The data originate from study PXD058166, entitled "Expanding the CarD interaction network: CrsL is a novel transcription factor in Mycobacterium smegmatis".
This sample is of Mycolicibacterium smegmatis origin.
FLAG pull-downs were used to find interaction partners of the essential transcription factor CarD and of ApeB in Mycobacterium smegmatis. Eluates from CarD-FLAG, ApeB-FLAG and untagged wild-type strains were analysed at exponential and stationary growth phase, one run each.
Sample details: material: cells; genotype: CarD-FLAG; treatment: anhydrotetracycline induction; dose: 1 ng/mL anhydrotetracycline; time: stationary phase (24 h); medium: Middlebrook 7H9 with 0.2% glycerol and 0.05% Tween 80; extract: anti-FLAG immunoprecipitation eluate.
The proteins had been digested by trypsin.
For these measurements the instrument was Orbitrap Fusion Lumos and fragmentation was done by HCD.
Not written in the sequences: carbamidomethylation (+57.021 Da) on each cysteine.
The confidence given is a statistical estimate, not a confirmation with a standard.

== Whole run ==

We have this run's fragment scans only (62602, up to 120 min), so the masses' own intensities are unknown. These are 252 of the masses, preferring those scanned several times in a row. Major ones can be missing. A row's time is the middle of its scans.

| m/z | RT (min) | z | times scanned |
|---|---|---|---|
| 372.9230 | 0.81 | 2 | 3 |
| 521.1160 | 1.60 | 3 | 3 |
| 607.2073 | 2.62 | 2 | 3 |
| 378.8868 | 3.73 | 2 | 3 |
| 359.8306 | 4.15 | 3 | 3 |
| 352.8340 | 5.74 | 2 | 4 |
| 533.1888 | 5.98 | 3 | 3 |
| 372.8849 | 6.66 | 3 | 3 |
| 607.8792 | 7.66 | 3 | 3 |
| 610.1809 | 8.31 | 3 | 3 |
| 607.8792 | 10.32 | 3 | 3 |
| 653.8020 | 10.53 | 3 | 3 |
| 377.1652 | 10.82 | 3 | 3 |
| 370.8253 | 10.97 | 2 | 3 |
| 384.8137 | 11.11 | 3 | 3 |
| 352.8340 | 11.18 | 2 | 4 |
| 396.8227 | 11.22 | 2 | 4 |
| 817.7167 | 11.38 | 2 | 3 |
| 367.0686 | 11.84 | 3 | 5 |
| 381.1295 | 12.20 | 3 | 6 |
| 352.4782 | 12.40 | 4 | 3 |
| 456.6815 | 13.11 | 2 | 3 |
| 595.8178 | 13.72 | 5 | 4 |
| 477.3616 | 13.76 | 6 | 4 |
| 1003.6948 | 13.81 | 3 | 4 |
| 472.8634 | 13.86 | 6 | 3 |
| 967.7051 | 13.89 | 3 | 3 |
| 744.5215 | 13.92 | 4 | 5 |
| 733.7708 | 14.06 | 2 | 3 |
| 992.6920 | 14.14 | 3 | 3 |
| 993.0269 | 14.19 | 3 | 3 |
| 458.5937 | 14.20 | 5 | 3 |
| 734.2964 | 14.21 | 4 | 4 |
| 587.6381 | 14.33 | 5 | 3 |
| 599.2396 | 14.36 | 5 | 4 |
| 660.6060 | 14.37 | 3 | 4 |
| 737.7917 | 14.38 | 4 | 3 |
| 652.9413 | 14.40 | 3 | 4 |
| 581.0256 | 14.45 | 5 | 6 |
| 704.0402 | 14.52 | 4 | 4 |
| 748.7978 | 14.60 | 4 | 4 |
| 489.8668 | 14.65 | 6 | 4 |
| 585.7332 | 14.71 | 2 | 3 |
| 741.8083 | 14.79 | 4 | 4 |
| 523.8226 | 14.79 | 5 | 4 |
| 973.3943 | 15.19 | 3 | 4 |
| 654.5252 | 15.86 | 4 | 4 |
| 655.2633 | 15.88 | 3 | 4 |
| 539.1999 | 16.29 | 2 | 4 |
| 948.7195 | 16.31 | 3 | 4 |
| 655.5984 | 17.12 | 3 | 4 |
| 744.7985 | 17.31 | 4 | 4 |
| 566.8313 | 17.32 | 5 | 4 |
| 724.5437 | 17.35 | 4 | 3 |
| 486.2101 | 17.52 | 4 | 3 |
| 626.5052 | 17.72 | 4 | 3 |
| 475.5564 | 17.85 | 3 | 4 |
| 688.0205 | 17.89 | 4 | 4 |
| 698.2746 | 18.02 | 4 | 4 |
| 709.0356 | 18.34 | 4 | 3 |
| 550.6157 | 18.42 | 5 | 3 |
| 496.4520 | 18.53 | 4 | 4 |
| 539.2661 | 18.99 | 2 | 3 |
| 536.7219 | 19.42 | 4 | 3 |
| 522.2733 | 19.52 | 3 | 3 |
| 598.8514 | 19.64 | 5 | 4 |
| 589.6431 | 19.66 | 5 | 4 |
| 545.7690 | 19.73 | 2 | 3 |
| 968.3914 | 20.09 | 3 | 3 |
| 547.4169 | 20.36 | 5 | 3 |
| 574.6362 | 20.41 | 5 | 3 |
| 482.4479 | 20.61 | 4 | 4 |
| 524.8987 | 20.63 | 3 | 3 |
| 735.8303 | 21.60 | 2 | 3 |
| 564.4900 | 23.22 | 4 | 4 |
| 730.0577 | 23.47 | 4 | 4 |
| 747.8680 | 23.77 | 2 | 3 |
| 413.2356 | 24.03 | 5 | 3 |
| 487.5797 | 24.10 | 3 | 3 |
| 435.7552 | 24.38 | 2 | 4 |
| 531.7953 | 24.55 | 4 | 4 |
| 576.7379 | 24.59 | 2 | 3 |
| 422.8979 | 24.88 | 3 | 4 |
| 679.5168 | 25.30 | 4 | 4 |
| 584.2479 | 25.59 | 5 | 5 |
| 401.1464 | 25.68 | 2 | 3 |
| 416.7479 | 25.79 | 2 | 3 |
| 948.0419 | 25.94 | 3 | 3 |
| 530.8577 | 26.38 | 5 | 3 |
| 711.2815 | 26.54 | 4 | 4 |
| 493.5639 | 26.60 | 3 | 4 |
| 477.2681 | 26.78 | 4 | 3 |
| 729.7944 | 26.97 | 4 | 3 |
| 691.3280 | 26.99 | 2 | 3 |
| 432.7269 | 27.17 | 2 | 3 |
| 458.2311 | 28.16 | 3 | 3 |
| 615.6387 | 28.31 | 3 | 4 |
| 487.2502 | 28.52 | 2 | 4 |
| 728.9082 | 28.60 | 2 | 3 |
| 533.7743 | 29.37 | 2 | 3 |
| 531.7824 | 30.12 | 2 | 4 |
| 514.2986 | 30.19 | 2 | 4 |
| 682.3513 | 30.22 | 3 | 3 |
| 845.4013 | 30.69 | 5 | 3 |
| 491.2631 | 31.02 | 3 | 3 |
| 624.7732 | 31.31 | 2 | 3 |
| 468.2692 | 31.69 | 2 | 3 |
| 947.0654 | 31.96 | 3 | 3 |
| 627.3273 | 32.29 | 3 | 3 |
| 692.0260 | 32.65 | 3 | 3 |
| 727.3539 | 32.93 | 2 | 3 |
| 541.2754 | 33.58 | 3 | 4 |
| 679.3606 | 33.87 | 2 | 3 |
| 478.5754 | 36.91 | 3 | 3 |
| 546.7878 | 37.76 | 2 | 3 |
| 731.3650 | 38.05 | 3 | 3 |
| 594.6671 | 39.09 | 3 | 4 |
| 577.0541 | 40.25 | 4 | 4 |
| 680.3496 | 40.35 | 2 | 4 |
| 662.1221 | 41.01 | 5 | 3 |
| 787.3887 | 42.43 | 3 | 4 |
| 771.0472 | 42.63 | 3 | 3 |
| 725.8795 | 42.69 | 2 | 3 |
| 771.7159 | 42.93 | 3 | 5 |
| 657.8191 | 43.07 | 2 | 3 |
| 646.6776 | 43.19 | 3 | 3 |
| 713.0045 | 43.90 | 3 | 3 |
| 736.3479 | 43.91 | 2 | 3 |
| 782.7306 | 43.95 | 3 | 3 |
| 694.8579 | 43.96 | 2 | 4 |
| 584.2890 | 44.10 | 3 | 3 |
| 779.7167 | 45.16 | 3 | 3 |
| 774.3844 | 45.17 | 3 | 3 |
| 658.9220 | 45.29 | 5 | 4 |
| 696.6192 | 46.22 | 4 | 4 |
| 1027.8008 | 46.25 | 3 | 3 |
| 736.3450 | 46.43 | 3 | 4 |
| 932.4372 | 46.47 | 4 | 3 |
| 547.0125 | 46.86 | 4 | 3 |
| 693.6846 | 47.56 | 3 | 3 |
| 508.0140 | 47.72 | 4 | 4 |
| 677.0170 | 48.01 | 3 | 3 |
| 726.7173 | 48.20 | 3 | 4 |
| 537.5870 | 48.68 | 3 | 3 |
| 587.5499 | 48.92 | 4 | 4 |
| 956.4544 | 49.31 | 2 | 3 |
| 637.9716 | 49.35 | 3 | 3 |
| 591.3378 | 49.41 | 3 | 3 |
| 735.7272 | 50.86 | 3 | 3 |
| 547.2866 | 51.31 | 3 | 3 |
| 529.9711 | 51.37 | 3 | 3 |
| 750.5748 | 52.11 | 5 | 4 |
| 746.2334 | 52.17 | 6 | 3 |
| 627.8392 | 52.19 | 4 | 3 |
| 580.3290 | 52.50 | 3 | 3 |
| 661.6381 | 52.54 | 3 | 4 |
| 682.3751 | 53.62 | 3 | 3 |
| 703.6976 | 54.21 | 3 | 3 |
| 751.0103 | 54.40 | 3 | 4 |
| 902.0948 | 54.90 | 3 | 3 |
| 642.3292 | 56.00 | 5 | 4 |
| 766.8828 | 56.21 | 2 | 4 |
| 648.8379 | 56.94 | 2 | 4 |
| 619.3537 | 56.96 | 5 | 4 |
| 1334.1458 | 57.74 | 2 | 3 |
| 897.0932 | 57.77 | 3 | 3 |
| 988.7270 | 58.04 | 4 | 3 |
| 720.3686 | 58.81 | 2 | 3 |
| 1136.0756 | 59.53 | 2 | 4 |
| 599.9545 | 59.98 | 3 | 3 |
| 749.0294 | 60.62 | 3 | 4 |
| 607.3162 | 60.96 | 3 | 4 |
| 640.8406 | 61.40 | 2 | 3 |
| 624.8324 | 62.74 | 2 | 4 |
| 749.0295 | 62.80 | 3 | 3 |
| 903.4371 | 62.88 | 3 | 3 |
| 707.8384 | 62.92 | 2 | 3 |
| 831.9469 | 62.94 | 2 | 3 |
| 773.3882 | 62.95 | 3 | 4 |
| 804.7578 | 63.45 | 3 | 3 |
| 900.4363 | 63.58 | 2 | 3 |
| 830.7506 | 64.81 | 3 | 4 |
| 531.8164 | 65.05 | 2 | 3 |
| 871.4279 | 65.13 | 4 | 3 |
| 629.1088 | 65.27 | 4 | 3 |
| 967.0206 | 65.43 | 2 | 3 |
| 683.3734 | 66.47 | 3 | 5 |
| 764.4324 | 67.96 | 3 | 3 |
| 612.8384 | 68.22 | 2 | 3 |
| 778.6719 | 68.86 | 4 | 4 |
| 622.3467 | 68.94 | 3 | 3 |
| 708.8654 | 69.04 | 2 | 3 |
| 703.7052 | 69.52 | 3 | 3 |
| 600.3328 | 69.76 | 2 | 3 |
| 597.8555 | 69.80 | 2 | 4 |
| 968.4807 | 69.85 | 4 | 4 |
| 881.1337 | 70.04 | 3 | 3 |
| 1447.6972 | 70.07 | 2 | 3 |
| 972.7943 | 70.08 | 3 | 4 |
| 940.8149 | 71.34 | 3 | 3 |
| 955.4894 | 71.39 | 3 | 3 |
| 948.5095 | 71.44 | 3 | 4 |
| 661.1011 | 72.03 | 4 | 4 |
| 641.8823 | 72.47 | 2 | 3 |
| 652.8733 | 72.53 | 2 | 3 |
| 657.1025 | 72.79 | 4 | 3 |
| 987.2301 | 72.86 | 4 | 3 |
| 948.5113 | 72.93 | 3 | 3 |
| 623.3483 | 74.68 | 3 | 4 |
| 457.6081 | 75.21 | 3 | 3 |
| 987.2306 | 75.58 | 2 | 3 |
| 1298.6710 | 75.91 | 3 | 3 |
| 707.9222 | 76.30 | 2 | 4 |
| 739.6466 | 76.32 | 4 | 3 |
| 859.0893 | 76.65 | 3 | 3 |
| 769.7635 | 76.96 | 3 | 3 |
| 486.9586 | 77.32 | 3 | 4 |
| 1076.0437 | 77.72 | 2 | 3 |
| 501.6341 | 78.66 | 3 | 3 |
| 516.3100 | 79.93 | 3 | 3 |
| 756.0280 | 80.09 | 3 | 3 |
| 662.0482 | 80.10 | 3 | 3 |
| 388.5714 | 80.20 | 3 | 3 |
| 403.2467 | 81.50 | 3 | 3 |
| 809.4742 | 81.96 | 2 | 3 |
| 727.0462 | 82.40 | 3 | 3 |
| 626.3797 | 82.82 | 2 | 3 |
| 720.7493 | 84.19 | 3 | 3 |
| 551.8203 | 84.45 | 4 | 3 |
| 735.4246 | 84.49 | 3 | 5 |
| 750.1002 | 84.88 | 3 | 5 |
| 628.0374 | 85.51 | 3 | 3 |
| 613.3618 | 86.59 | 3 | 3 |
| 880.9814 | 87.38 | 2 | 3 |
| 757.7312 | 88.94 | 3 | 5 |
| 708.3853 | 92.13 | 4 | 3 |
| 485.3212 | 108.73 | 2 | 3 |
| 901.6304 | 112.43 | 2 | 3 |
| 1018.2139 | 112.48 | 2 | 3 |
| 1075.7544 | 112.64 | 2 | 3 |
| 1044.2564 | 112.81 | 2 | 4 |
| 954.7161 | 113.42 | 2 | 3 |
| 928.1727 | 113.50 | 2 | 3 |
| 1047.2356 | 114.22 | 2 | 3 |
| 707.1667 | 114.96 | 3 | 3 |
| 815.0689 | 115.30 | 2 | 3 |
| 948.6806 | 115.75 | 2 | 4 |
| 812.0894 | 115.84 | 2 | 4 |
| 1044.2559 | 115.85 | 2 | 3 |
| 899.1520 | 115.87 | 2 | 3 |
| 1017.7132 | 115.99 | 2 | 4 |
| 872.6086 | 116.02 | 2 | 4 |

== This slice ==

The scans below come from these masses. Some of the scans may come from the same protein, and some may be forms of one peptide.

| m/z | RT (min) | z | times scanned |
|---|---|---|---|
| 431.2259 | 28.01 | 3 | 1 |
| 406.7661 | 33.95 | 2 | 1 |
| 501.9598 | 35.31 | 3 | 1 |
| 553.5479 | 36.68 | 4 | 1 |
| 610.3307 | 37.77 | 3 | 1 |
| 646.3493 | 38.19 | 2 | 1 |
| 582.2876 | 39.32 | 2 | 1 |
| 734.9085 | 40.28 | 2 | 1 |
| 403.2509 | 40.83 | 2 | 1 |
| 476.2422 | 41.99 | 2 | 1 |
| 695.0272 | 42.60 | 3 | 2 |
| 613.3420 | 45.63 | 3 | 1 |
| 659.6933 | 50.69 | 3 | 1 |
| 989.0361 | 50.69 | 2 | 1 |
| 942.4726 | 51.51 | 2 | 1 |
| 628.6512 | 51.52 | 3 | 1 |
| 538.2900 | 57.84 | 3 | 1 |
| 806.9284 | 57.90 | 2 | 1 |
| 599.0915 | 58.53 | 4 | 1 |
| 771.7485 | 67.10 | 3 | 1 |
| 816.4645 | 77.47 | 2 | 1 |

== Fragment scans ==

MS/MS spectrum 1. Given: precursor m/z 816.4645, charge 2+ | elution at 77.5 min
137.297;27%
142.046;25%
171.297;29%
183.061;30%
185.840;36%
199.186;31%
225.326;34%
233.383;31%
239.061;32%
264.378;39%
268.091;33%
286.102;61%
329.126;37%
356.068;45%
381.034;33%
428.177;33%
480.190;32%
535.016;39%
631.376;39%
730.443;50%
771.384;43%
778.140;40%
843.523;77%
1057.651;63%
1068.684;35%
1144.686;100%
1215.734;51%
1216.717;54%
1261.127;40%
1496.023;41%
Proposed peptide: DTSLASTILVTELLR [probable]
Source protein: ABC amino acid transporter, permease component (MSMEI_6142, I7GAJ0)
Fragment assignments: 286.102 b3-H2O, 631.376 y5, 730.443 y6, 771.384 b8-H2O, 843.523 y7, 1057.651 y9, 1144.686 y10, 1215.734 y11

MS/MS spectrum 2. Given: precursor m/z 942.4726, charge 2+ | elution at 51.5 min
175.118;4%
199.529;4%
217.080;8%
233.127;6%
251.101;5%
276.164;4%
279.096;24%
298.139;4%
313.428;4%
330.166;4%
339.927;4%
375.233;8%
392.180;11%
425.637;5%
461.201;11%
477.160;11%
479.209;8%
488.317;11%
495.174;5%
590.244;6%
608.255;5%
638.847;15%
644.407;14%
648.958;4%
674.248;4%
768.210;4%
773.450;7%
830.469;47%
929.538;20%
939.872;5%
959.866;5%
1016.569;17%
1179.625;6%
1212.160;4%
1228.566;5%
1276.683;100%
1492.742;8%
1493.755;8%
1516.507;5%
Proposed peptide: YDLSEPYSVGEGVIVTR [secure]
Source protein: ABC amino acid transporter, permease component (MSMEI_6142, I7GAJ0)
Fragment assignments: 175.118 y1, 217.080 SE internal, 251.101 a2, 276.164 y2, 279.096 b2, 330.166 LSE internal, 375.233 y3, 392.180 b3, 461.201 b4-H2O, 479.209 b4, 488.317 y4, 590.244 b5-H2O, 608.255 b5, 638.847 y12 2+, 644.407 y6, 773.450 y7, 830.469 y8, 929.538 y9, 1016.569 y10, 1179.625 y11, 1276.683 y12

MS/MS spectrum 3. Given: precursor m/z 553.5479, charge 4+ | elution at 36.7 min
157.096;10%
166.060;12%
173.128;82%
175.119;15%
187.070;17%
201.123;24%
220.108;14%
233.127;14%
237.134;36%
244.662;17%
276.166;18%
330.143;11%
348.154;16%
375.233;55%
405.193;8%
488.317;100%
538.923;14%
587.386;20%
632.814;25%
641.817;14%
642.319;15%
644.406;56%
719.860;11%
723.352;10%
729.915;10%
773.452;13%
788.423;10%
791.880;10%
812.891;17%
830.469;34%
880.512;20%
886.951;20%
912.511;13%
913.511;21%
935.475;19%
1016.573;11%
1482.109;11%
Compared with scan 2, the neutral mass is about 327.23 Da heavier. The peaks in common include that scan's y1, y2, y3, y4, y6, y7, y8 and y10. Shifted by that mass: that scan's b5 to 935.475 (b8 here).
Proposed peptide: KAKYDLSEPYSVGEGVIVTR [secure]
Source protein: ABC amino acid transporter, permease component (MSMEI_6142, I7GAJ0)
Fragment assignments: 157.096 VG internal, 173.128 LS-CO internal, 175.119 y1, 187.070 GE internal, 201.123 LS internal, 244.662 y4 2+, 276.166 y2, 330.143 PYS-H2O internal, 348.154 PYS internal, 375.233 y3, 488.317 y4, 587.386 y5, 632.814 b11-H2O 2+, 641.817 b11 2+, 642.319 b11 2+ 13C, 644.406 y6, 719.860 b13 2+, 773.452 y7, 788.423 b7-H2O, 812.891 b15 2+, 830.469 y8, 912.511 y9-NH3, 935.475 b8, 1016.573 y10

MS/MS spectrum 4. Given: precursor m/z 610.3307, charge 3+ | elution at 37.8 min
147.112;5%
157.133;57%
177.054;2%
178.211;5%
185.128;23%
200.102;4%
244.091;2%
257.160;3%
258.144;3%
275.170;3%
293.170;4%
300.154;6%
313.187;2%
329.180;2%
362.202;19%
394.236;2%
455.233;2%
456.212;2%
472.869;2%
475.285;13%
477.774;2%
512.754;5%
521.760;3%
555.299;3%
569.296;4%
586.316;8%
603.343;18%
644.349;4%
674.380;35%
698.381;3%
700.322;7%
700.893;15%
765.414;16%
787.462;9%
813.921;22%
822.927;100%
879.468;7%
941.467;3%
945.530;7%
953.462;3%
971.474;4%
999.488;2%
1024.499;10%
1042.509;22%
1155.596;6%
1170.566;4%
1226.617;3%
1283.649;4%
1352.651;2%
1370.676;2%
Proposed peptide: ALDELRADGTLAQISQK [secure]
Source protein: ABC amino acid transporter, permease component (MSMEI_6142, I7GAJ0)
Fragment assignments: 147.112 y1, 157.133 a2, 185.128 b2, 200.102 AQ internal, 244.091 ADG internal, 257.160 y2-H2O, 258.144 y2-NH3, 275.170 y2, 293.170 y5-H2O 2+, 300.154 b3, 313.187 LAQ internal, 329.180 y6-NH3 2+, 362.202 y3, 394.236 y7 2+, 475.285 y4, 512.754 b10-H2O 2+, 521.760 b10 2+, 569.296 b11-H2O 2+, 586.316 y5-NH3, 603.343 y5, 644.349 y12 2+, 674.380 y6, 698.381 b6, 700.893 y13 2+, 765.414 y14 2+, 787.462 y7, 813.921 y15-H2O 2+, 822.927 y15 2+, 879.468 y16 2+, 941.467 b9, 945.530 y9, 1024.499 b10-H2O, 1042.509 b10, 1155.596 b11

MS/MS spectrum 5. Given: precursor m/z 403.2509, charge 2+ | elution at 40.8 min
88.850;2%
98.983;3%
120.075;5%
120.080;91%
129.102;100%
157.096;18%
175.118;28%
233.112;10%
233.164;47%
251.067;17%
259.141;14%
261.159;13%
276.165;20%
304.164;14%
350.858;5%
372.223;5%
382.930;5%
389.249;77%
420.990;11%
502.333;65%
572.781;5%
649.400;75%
Proposed peptide: GVFLLTR [secure]
Source protein: Rhamnolipids biosynthesis 3-oxoacyl-[acyl-carrier-protein] reductase (MSMEG_0121, A0QNP9)
Fragment assignments: 120.080 immonium F, 129.102 a2, 157.096 b2, 175.118 y1, 233.164 FL-CO internal, 259.141 y2-NH3, 261.159 FL internal, 276.165 y2, 304.164 b3, 372.223 y3-NH3, 389.249 y3, 502.333 y4, 649.400 y5

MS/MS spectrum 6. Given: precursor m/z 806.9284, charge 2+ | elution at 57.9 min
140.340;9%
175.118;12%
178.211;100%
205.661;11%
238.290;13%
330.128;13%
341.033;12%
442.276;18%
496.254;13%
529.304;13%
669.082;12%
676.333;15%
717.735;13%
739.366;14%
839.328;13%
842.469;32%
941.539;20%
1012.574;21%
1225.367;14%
Proposed peptide: EAELSAAVAELSPLGR [probable]
Source protein: Rhamnolipids biosynthesis 3-oxoacyl-[acyl-carrier-protein] reductase (MSMEG_0121, A0QNP9)
Fragment assignments: 175.118 y1, 330.128 b3, 442.276 y4, 529.304 y5, 842.469 y8, 941.539 y9, 1012.574 y10

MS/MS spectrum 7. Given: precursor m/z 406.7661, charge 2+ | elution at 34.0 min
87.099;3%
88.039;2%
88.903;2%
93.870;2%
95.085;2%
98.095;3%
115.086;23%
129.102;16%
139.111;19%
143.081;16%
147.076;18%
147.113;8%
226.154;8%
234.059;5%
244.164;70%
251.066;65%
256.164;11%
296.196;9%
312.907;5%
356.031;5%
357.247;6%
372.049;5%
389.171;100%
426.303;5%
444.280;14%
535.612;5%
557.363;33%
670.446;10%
Proposed peptide: AAILSIPK [secure]
Source protein: ABC amino acid transporter, permease component (MSMEI_6142, I7GAJ0)
Fragment assignments: 115.086 a2, 129.102 y1-H2O, 143.081 b2, 147.113 y1, 226.154 y2-H2O, 244.164 y2, 256.164 b3, 357.247 y3, 444.280 y4, 557.363 y5, 670.446 y6

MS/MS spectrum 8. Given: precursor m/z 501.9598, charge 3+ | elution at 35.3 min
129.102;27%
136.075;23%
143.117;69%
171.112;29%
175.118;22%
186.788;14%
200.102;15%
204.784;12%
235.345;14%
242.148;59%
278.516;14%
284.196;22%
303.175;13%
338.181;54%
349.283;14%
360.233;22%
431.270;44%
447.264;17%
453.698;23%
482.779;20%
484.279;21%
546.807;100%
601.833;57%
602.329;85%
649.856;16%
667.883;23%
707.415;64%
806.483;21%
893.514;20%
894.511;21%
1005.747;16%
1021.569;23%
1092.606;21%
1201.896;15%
Proposed peptide: GLLQAGASVYIAGRK [secure]
Source protein: Rhamnolipids biosynthesis 3-oxoacyl-[acyl-carrier-protein] reductase (MSMEG_0121, A0QNP9)
Fragment assignments: 129.102 y1-H2O, 136.075 immonium Y, 143.117 a2, 171.112 b2, 200.102 QA internal, 242.148 LQ internal, 284.196 b3, 360.233 y3, 431.270 y4, 447.264 y8 2+, 482.779 y9 2+, 546.807 y11 2+, 601.833 y12-H2O 2+, 602.329 y12-NH3 2+, 707.415 y6, 806.483 y7, 893.514 y8, 894.511 y8 13C, 1021.569 y10, 1092.606 y11

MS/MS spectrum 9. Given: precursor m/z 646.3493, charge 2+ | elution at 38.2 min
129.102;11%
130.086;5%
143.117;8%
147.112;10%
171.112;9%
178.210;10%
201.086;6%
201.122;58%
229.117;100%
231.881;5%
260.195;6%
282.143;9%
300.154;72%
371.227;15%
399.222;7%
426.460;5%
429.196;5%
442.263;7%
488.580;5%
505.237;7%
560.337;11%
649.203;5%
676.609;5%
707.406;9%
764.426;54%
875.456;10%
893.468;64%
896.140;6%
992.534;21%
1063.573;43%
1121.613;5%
Proposed peptide: VEAVEGFTQAIK [secure]
Source protein: ABC amino acid transporter, permease component (MSMEI_6142, I7GAJ0)
Fragment assignments: 129.102 y1-H2O, 130.086 y1-NH3, 143.117 AV-CO internal, 147.112 y1, 171.112 AV internal, 201.086 EA internal, 201.122 a2, 229.117 b2, 260.195 y2, 282.143 b3-H2O, 300.154 b3, 371.227 a4, 399.222 b4, 429.196 EAVE internal, 442.263 y4-NH3, 560.337 y5, 707.406 y6, 764.426 y7, 875.456 y8-H2O, 893.468 y8, 992.534 y9, 1063.573 y10

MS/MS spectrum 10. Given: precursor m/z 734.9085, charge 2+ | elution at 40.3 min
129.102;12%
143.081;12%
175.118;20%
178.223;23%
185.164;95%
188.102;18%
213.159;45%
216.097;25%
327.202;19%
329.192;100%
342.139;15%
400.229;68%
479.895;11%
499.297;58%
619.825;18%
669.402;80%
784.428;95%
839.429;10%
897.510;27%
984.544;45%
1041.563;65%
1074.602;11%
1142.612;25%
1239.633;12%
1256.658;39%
Proposed peptide: VINTGSIDGIVAPGR [secure]
Source protein: Rhamnolipids biosynthesis 3-oxoacyl-[acyl-carrier-protein] reductase (MSMEG_0121, A0QNP9)
Fragment assignments: 175.118 y1, 185.164 a2, 188.102 NT-CO internal, 213.159 b2, 216.097 NT internal, 327.202 b3, 329.192 y3, 400.229 y4, 499.297 y5, 619.825 y13-H2O 2+, 669.402 y7, 784.428 y8, 839.429 b9-H2O, 897.510 y9, 984.544 y10, 1041.563 y11, 1142.612 y12, 1239.633 y13-NH3, 1256.658 y13

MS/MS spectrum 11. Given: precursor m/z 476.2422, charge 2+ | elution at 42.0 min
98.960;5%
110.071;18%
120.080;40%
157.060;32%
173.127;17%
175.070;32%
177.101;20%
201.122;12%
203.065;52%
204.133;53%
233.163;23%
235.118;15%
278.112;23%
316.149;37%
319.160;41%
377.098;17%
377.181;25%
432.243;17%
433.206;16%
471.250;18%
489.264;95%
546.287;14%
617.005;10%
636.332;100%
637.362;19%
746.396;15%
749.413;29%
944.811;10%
Proposed peptide: SDLFGLDGK [secure]
Source protein: Rhamnolipids biosynthesis 3-oxoacyl-[acyl-carrier-protein] reductase (MSMEG_0121, A0QNP9)
Fragment assignments: 120.080 immonium F, 175.070 a2, 203.065 b2, 204.133 y2, 316.149 b3, 319.160 y3, 432.243 y4, 433.206 DLFG internal, 471.250 y5-H2O, 489.264 y5, 636.332 y6, 749.413 y7

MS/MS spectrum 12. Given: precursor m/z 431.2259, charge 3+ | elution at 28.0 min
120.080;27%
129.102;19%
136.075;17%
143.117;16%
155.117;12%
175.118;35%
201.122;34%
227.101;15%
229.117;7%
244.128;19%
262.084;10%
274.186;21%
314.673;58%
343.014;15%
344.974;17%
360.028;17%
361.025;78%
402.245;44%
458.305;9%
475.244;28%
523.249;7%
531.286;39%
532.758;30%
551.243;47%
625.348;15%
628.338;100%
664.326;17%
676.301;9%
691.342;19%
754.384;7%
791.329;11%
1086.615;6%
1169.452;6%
Proposed peptide: KDSGYLPELNR [secure]
Source protein: ABC amino acid transporter, permease component (MSMEI_6142, I7GAJ0)
Fragment assignments: 136.075 immonium Y, 175.118 y1, 227.101 b2-NH3, 244.128 b2, 314.673 y5 2+, 402.245 y3, 523.249 a5, 531.286 y4, 551.243 b5, 628.338 y5, 664.326 b6

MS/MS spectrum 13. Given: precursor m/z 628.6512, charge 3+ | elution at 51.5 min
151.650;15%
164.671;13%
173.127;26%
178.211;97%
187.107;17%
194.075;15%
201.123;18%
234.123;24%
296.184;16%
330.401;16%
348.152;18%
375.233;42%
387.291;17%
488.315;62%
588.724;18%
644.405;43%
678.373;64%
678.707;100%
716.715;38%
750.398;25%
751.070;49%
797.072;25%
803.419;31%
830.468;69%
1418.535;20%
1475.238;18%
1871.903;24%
The same neutral mass as scan 2, in a different charge state and at about the same time. Recurring here: that scan's y3, y4, y6 and y8.
Proposed peptide: YDLSEPYSVGEGVIVTR [probable]
Source protein: ABC amino acid transporter, permease component (MSMEI_6142, I7GAJ0)
Fragment assignments: 348.152 PYS internal, 375.233 y3, 488.315 y4, 644.405 y6, 803.419 y15 2+, 830.468 y8

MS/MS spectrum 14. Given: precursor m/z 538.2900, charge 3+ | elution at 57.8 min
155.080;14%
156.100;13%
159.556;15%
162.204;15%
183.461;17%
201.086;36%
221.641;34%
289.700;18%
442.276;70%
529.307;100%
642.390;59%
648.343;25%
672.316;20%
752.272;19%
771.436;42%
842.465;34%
Same neutral mass as scan 6, at another charge and at about the same time. The peaks in common include scan 6's y4, y5 and y8.
Proposed peptide: EAELSAAVAELSPLGR [probable]
Source protein: Rhamnolipids biosynthesis 3-oxoacyl-[acyl-carrier-protein] reductase (MSMEG_0121, A0QNP9)
Fragment assignments: 201.086 b2, 221.641 y4 2+, 442.276 y4, 529.307 y5, 642.390 y6, 672.316 b7, 771.436 y7, 842.465 y8

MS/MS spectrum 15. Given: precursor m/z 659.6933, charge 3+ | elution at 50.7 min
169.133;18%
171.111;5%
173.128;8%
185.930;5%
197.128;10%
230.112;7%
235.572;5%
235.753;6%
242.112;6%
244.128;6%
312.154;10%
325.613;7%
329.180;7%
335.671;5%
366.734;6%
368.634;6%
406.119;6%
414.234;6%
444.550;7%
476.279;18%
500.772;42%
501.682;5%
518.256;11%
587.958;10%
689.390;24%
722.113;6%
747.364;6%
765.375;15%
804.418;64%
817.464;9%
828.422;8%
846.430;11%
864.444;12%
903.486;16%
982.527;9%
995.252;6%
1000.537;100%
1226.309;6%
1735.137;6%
Proposed peptide: ASTYITGAVIPVDGGVSTIR [probable]
Source protein: Rhamnolipids biosynthesis 3-oxoacyl-[acyl-carrier-protein] reductase (MSMEG_0121, A0QNP9)
Fragment assignments: 169.133 PV-CO internal, 171.111 AV internal, 197.128 PV internal, 230.112 TGA internal, 242.112 b3-H2O, 244.128 GVS internal, 312.154 PVD internal, 329.180 TGAV internal, 476.279 y4, 500.772 y10 2+, 518.256 b5-H2O, 689.390 y7, 747.364 b8-H2O, 765.375 b8, 804.418 y8, 846.430 b9-H2O, 864.444 b9, 903.486 y9, 982.527 y10-H2O, 1000.537 y10

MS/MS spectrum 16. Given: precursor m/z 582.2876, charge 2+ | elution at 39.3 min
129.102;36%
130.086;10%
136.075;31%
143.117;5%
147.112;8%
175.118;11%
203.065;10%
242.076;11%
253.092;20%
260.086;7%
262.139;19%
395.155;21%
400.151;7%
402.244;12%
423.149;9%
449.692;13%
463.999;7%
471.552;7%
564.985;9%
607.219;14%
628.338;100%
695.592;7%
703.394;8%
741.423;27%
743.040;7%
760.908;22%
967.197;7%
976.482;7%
Against scan 12, this peptide measures about 128.10 Da lighter. The peaks in common include that scan's y1, y3 and y5. Moved by the same mass: scan 12's b5 to 423.149 (b4 here).
Proposed peptide: DSGYLPELNR [secure]
Source protein: ABC amino acid transporter, permease component (MSMEI_6142, I7GAJ0)
Fragment assignments: 136.075 immonium Y, 175.118 y1, 203.065 b2, 242.076 b3-H2O, 260.086 b3, 395.155 a4, 402.244 y3, 423.149 b4, 628.338 y5, 741.423 y6

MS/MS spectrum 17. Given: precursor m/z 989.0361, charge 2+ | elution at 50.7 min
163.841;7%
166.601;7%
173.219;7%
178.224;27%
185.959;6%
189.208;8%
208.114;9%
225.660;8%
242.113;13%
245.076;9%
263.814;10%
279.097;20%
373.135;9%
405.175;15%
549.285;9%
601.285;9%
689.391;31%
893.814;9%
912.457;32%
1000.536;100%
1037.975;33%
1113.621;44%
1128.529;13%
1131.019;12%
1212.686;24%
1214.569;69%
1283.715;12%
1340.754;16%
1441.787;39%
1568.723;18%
Proposed peptide: ASTYITGAVIPVDGGVSTIR [probable]
Source protein: Rhamnolipids biosynthesis 3-oxoacyl-[acyl-carrier-protein] reductase (MSMEG_0121, A0QNP9)
Fragment assignments: 242.113 b3-H2O, 405.175 b4-H2O, 689.391 y7, 1000.536 y10, 1113.621 y11, 1212.686 y12, 1283.715 y13, 1340.754 y14, 1441.787 y15

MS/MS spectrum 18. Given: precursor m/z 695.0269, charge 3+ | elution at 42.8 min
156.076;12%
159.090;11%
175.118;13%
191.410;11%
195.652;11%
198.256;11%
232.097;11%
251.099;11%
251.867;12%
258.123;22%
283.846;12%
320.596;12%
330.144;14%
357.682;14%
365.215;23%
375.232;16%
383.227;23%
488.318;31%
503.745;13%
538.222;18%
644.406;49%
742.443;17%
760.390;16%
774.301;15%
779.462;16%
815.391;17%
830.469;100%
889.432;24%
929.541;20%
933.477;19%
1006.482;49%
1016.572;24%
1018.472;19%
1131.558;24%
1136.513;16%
Compared with scan 3, the neutral mass is about 128.10 Da lighter. The peaks in common include that scan's y1, y3, y4, y6, y8 and y10.
Proposed peptide: AKYDLSEPYSVGEGVIVTR [probable]
Source protein: ABC amino acid transporter, permease component (MSMEI_6142, I7GAJ0)
Fragment assignments: 175.118 y1, 375.232 y3, 488.318 y4, 644.406 y6, 830.469 y8, 929.541 y9, 1016.572 y10, 1136.513 b10-H2O

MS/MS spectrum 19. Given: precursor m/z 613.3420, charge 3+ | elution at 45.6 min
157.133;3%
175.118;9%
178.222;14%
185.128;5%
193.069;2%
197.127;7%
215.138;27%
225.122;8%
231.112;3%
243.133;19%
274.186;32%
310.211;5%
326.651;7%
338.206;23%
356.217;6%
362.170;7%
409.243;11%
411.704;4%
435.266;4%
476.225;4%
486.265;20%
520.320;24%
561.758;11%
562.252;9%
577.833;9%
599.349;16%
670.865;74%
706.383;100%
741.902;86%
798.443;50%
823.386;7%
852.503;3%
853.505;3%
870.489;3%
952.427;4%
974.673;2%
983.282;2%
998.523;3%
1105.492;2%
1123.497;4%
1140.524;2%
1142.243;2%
Proposed peptide: ELLAAGEDAVGSALPLRR [probable]
Source protein: Rhamnolipids biosynthesis 3-oxoacyl-[acyl-carrier-protein] reductase (MSMEG_0121, A0QNP9)
Fragment assignments: 157.133 LA-CO internal, 175.118 y1, 185.128 LA internal, 215.138 a2, 225.122 b2-H2O, 243.133 b2, 338.206 b3-H2O, 356.217 b3, 409.243 b4-H2O, 435.266 y8 2+, 520.320 y10 2+, 577.833 y11 2+, 670.865 y13 2+, 706.383 y14 2+, 741.902 y15 2+, 798.443 y16 2+, 852.503 y8-NH3
Likely also present: QFWAHAVENGVLPDVR (3+), giving 274.186 y2, 486.265 y4, 599.349 y5, 998.523 y9, 1140.524 b10

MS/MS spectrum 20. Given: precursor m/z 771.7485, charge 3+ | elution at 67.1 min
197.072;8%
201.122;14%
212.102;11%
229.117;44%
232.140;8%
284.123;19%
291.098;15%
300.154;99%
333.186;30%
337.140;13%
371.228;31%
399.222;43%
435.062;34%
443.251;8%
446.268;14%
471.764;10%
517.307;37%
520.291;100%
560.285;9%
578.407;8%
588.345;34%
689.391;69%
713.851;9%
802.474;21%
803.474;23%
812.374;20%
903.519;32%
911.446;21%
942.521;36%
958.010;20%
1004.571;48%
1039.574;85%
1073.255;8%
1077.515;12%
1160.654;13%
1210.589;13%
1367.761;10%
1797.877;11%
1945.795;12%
Proposed peptide: VEAVPADLGTAEGVTTLTAAITGR [secure]
Source protein: Rhamnolipids biosynthesis 3-oxoacyl-[acyl-carrier-protein] reductase (MSMEG_0121, A0QNP9)
Fragment assignments: 201.122 a2, 229.117 b2, 232.140 y2, 284.123 PAD internal, 300.154 b3, 333.186 y3, 371.228 a4, 399.222 b4, 446.268 y4, 517.307 y5, 588.345 y6, 689.391 y7, 802.474 y8, 903.519 y9, 958.010 y20 2+, 1004.571 y10, 1160.654 y12, 1210.589 b13

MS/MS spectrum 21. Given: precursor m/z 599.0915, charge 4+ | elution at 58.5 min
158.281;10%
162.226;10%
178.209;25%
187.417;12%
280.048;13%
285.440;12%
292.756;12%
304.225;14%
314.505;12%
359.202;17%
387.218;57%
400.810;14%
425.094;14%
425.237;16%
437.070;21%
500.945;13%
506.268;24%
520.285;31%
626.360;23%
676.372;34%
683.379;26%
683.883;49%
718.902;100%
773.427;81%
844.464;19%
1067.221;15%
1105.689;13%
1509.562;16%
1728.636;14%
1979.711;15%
Proposed peptide: HLAGELAPHILVNAIAPGLFPSR [probable]
Source protein: Rhamnolipids biosynthesis 3-oxoacyl-[acyl-carrier-protein] reductase (MSMEG_0121, A0QNP9)
Fragment assignments: 359.202 y3, 387.218 y7 2+, 506.268 y4, 520.285 b10 2+, 626.360 b12 2+, 676.372 y6, 683.379 b13 2+, 718.902 b14 2+, 773.427 y7, 844.464 y8

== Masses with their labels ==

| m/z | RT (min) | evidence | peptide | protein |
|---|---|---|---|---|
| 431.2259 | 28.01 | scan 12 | KDSGYLPELNR | ABC amino acid transporter, permease component (I7GAJ0) |
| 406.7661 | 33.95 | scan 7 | AAILSIPK | ABC amino acid transporter, permease component (I7GAJ0) |
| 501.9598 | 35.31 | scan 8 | GLLQAGASVYIAGRK | Rhamnolipids biosynthesis 3-oxoacyl-[acyl-carrier-protein] reductase (A0QNP9) |
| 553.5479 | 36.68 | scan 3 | KAKYDLSEPYSVGEGVIVTR | ABC amino acid transporter, permease component (I7GAJ0) |
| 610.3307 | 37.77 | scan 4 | ALDELRADGTLAQISQK | ABC amino acid transporter, permease component (I7GAJ0) |
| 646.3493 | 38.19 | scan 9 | VEAVEGFTQAIK | ABC amino acid transporter, permease component (I7GAJ0) |
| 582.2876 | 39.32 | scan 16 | DSGYLPELNR | ABC amino acid transporter, permease component (I7GAJ0) |
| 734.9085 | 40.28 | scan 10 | VINTGSIDGIVAPGR | Rhamnolipids biosynthesis 3-oxoacyl-[acyl-carrier-protein] reductase (A0QNP9) |
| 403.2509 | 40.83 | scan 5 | GVFLLTR | Rhamnolipids biosynthesis 3-oxoacyl-[acyl-carrier-protein] reductase (A0QNP9) |
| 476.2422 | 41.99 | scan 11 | SDLFGLDGK | Rhamnolipids biosynthesis 3-oxoacyl-[acyl-carrier-protein] reductase (A0QNP9) |
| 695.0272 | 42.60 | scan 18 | AKYDLSEPYSVGEGVIVTR | ABC amino acid transporter, permease component (I7GAJ0) |
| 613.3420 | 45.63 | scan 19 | ELLAAGEDAVGSALPLRR | Rhamnolipids biosynthesis 3-oxoacyl-[acyl-carrier-protein] reductase (A0QNP9) |
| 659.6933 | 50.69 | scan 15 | ASTYITGAVIPVDGGVSTIR | Rhamnolipids biosynthesis 3-oxoacyl-[acyl-carrier-protein] reductase (A0QNP9) |
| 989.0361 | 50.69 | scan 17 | ASTYITGAVIPVDGGVSTIR | Rhamnolipids biosynthesis 3-oxoacyl-[acyl-carrier-protein] reductase (A0QNP9) |
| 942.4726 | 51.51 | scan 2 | YDLSEPYSVGEGVIVTR | ABC amino acid transporter, permease component (I7GAJ0) |
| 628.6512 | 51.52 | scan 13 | YDLSEPYSVGEGVIVTR | ABC amino acid transporter, permease component (I7GAJ0) |
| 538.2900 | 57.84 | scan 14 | EAELSAAVAELSPLGR | Rhamnolipids biosynthesis 3-oxoacyl-[acyl-carrier-protein] reductase (A0QNP9) |
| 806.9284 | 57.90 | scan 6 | EAELSAAVAELSPLGR | Rhamnolipids biosynthesis 3-oxoacyl-[acyl-carrier-protein] reductase (A0QNP9) |
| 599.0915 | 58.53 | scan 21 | HLAGELAPHILVNAIAPGLFPSR | Rhamnolipids biosynthesis 3-oxoacyl-[acyl-carrier-protein] reductase (A0QNP9) |
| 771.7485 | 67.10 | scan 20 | VEAVPADLGTAEGVTTLTAAITGR | Rhamnolipids biosynthesis 3-oxoacyl-[acyl-carrier-protein] reductase (A0QNP9) |
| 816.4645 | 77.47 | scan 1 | DTSLASTILVTELLR | ABC amino acid transporter, permease component (I7GAJ0) |

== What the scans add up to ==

- Scans 1, 2, 3, 4, 7, 9, 12, 13, 16 and 18: 9 peptides of ABC amino acid transporter, permease component (MSMEI_6142, I7GAJ0). These scans cover residues 112-131, 167-178, 225-252, 380-387 and 430-444 of its 491 residues.
- Scans 5, 6, 8, 10, 11, 14, 15, 17, 19, 20 and 21: 9 peptides of Rhamnolipids biosynthesis 3-oxoacyl-[acyl-carrier-protein] reductase (MSMEG_0121, A0QNP9). These scans cover residues 2-10, 28-82, 119-125, 143-157, 177-199, 203-220 and 238-257 of its 257 residues.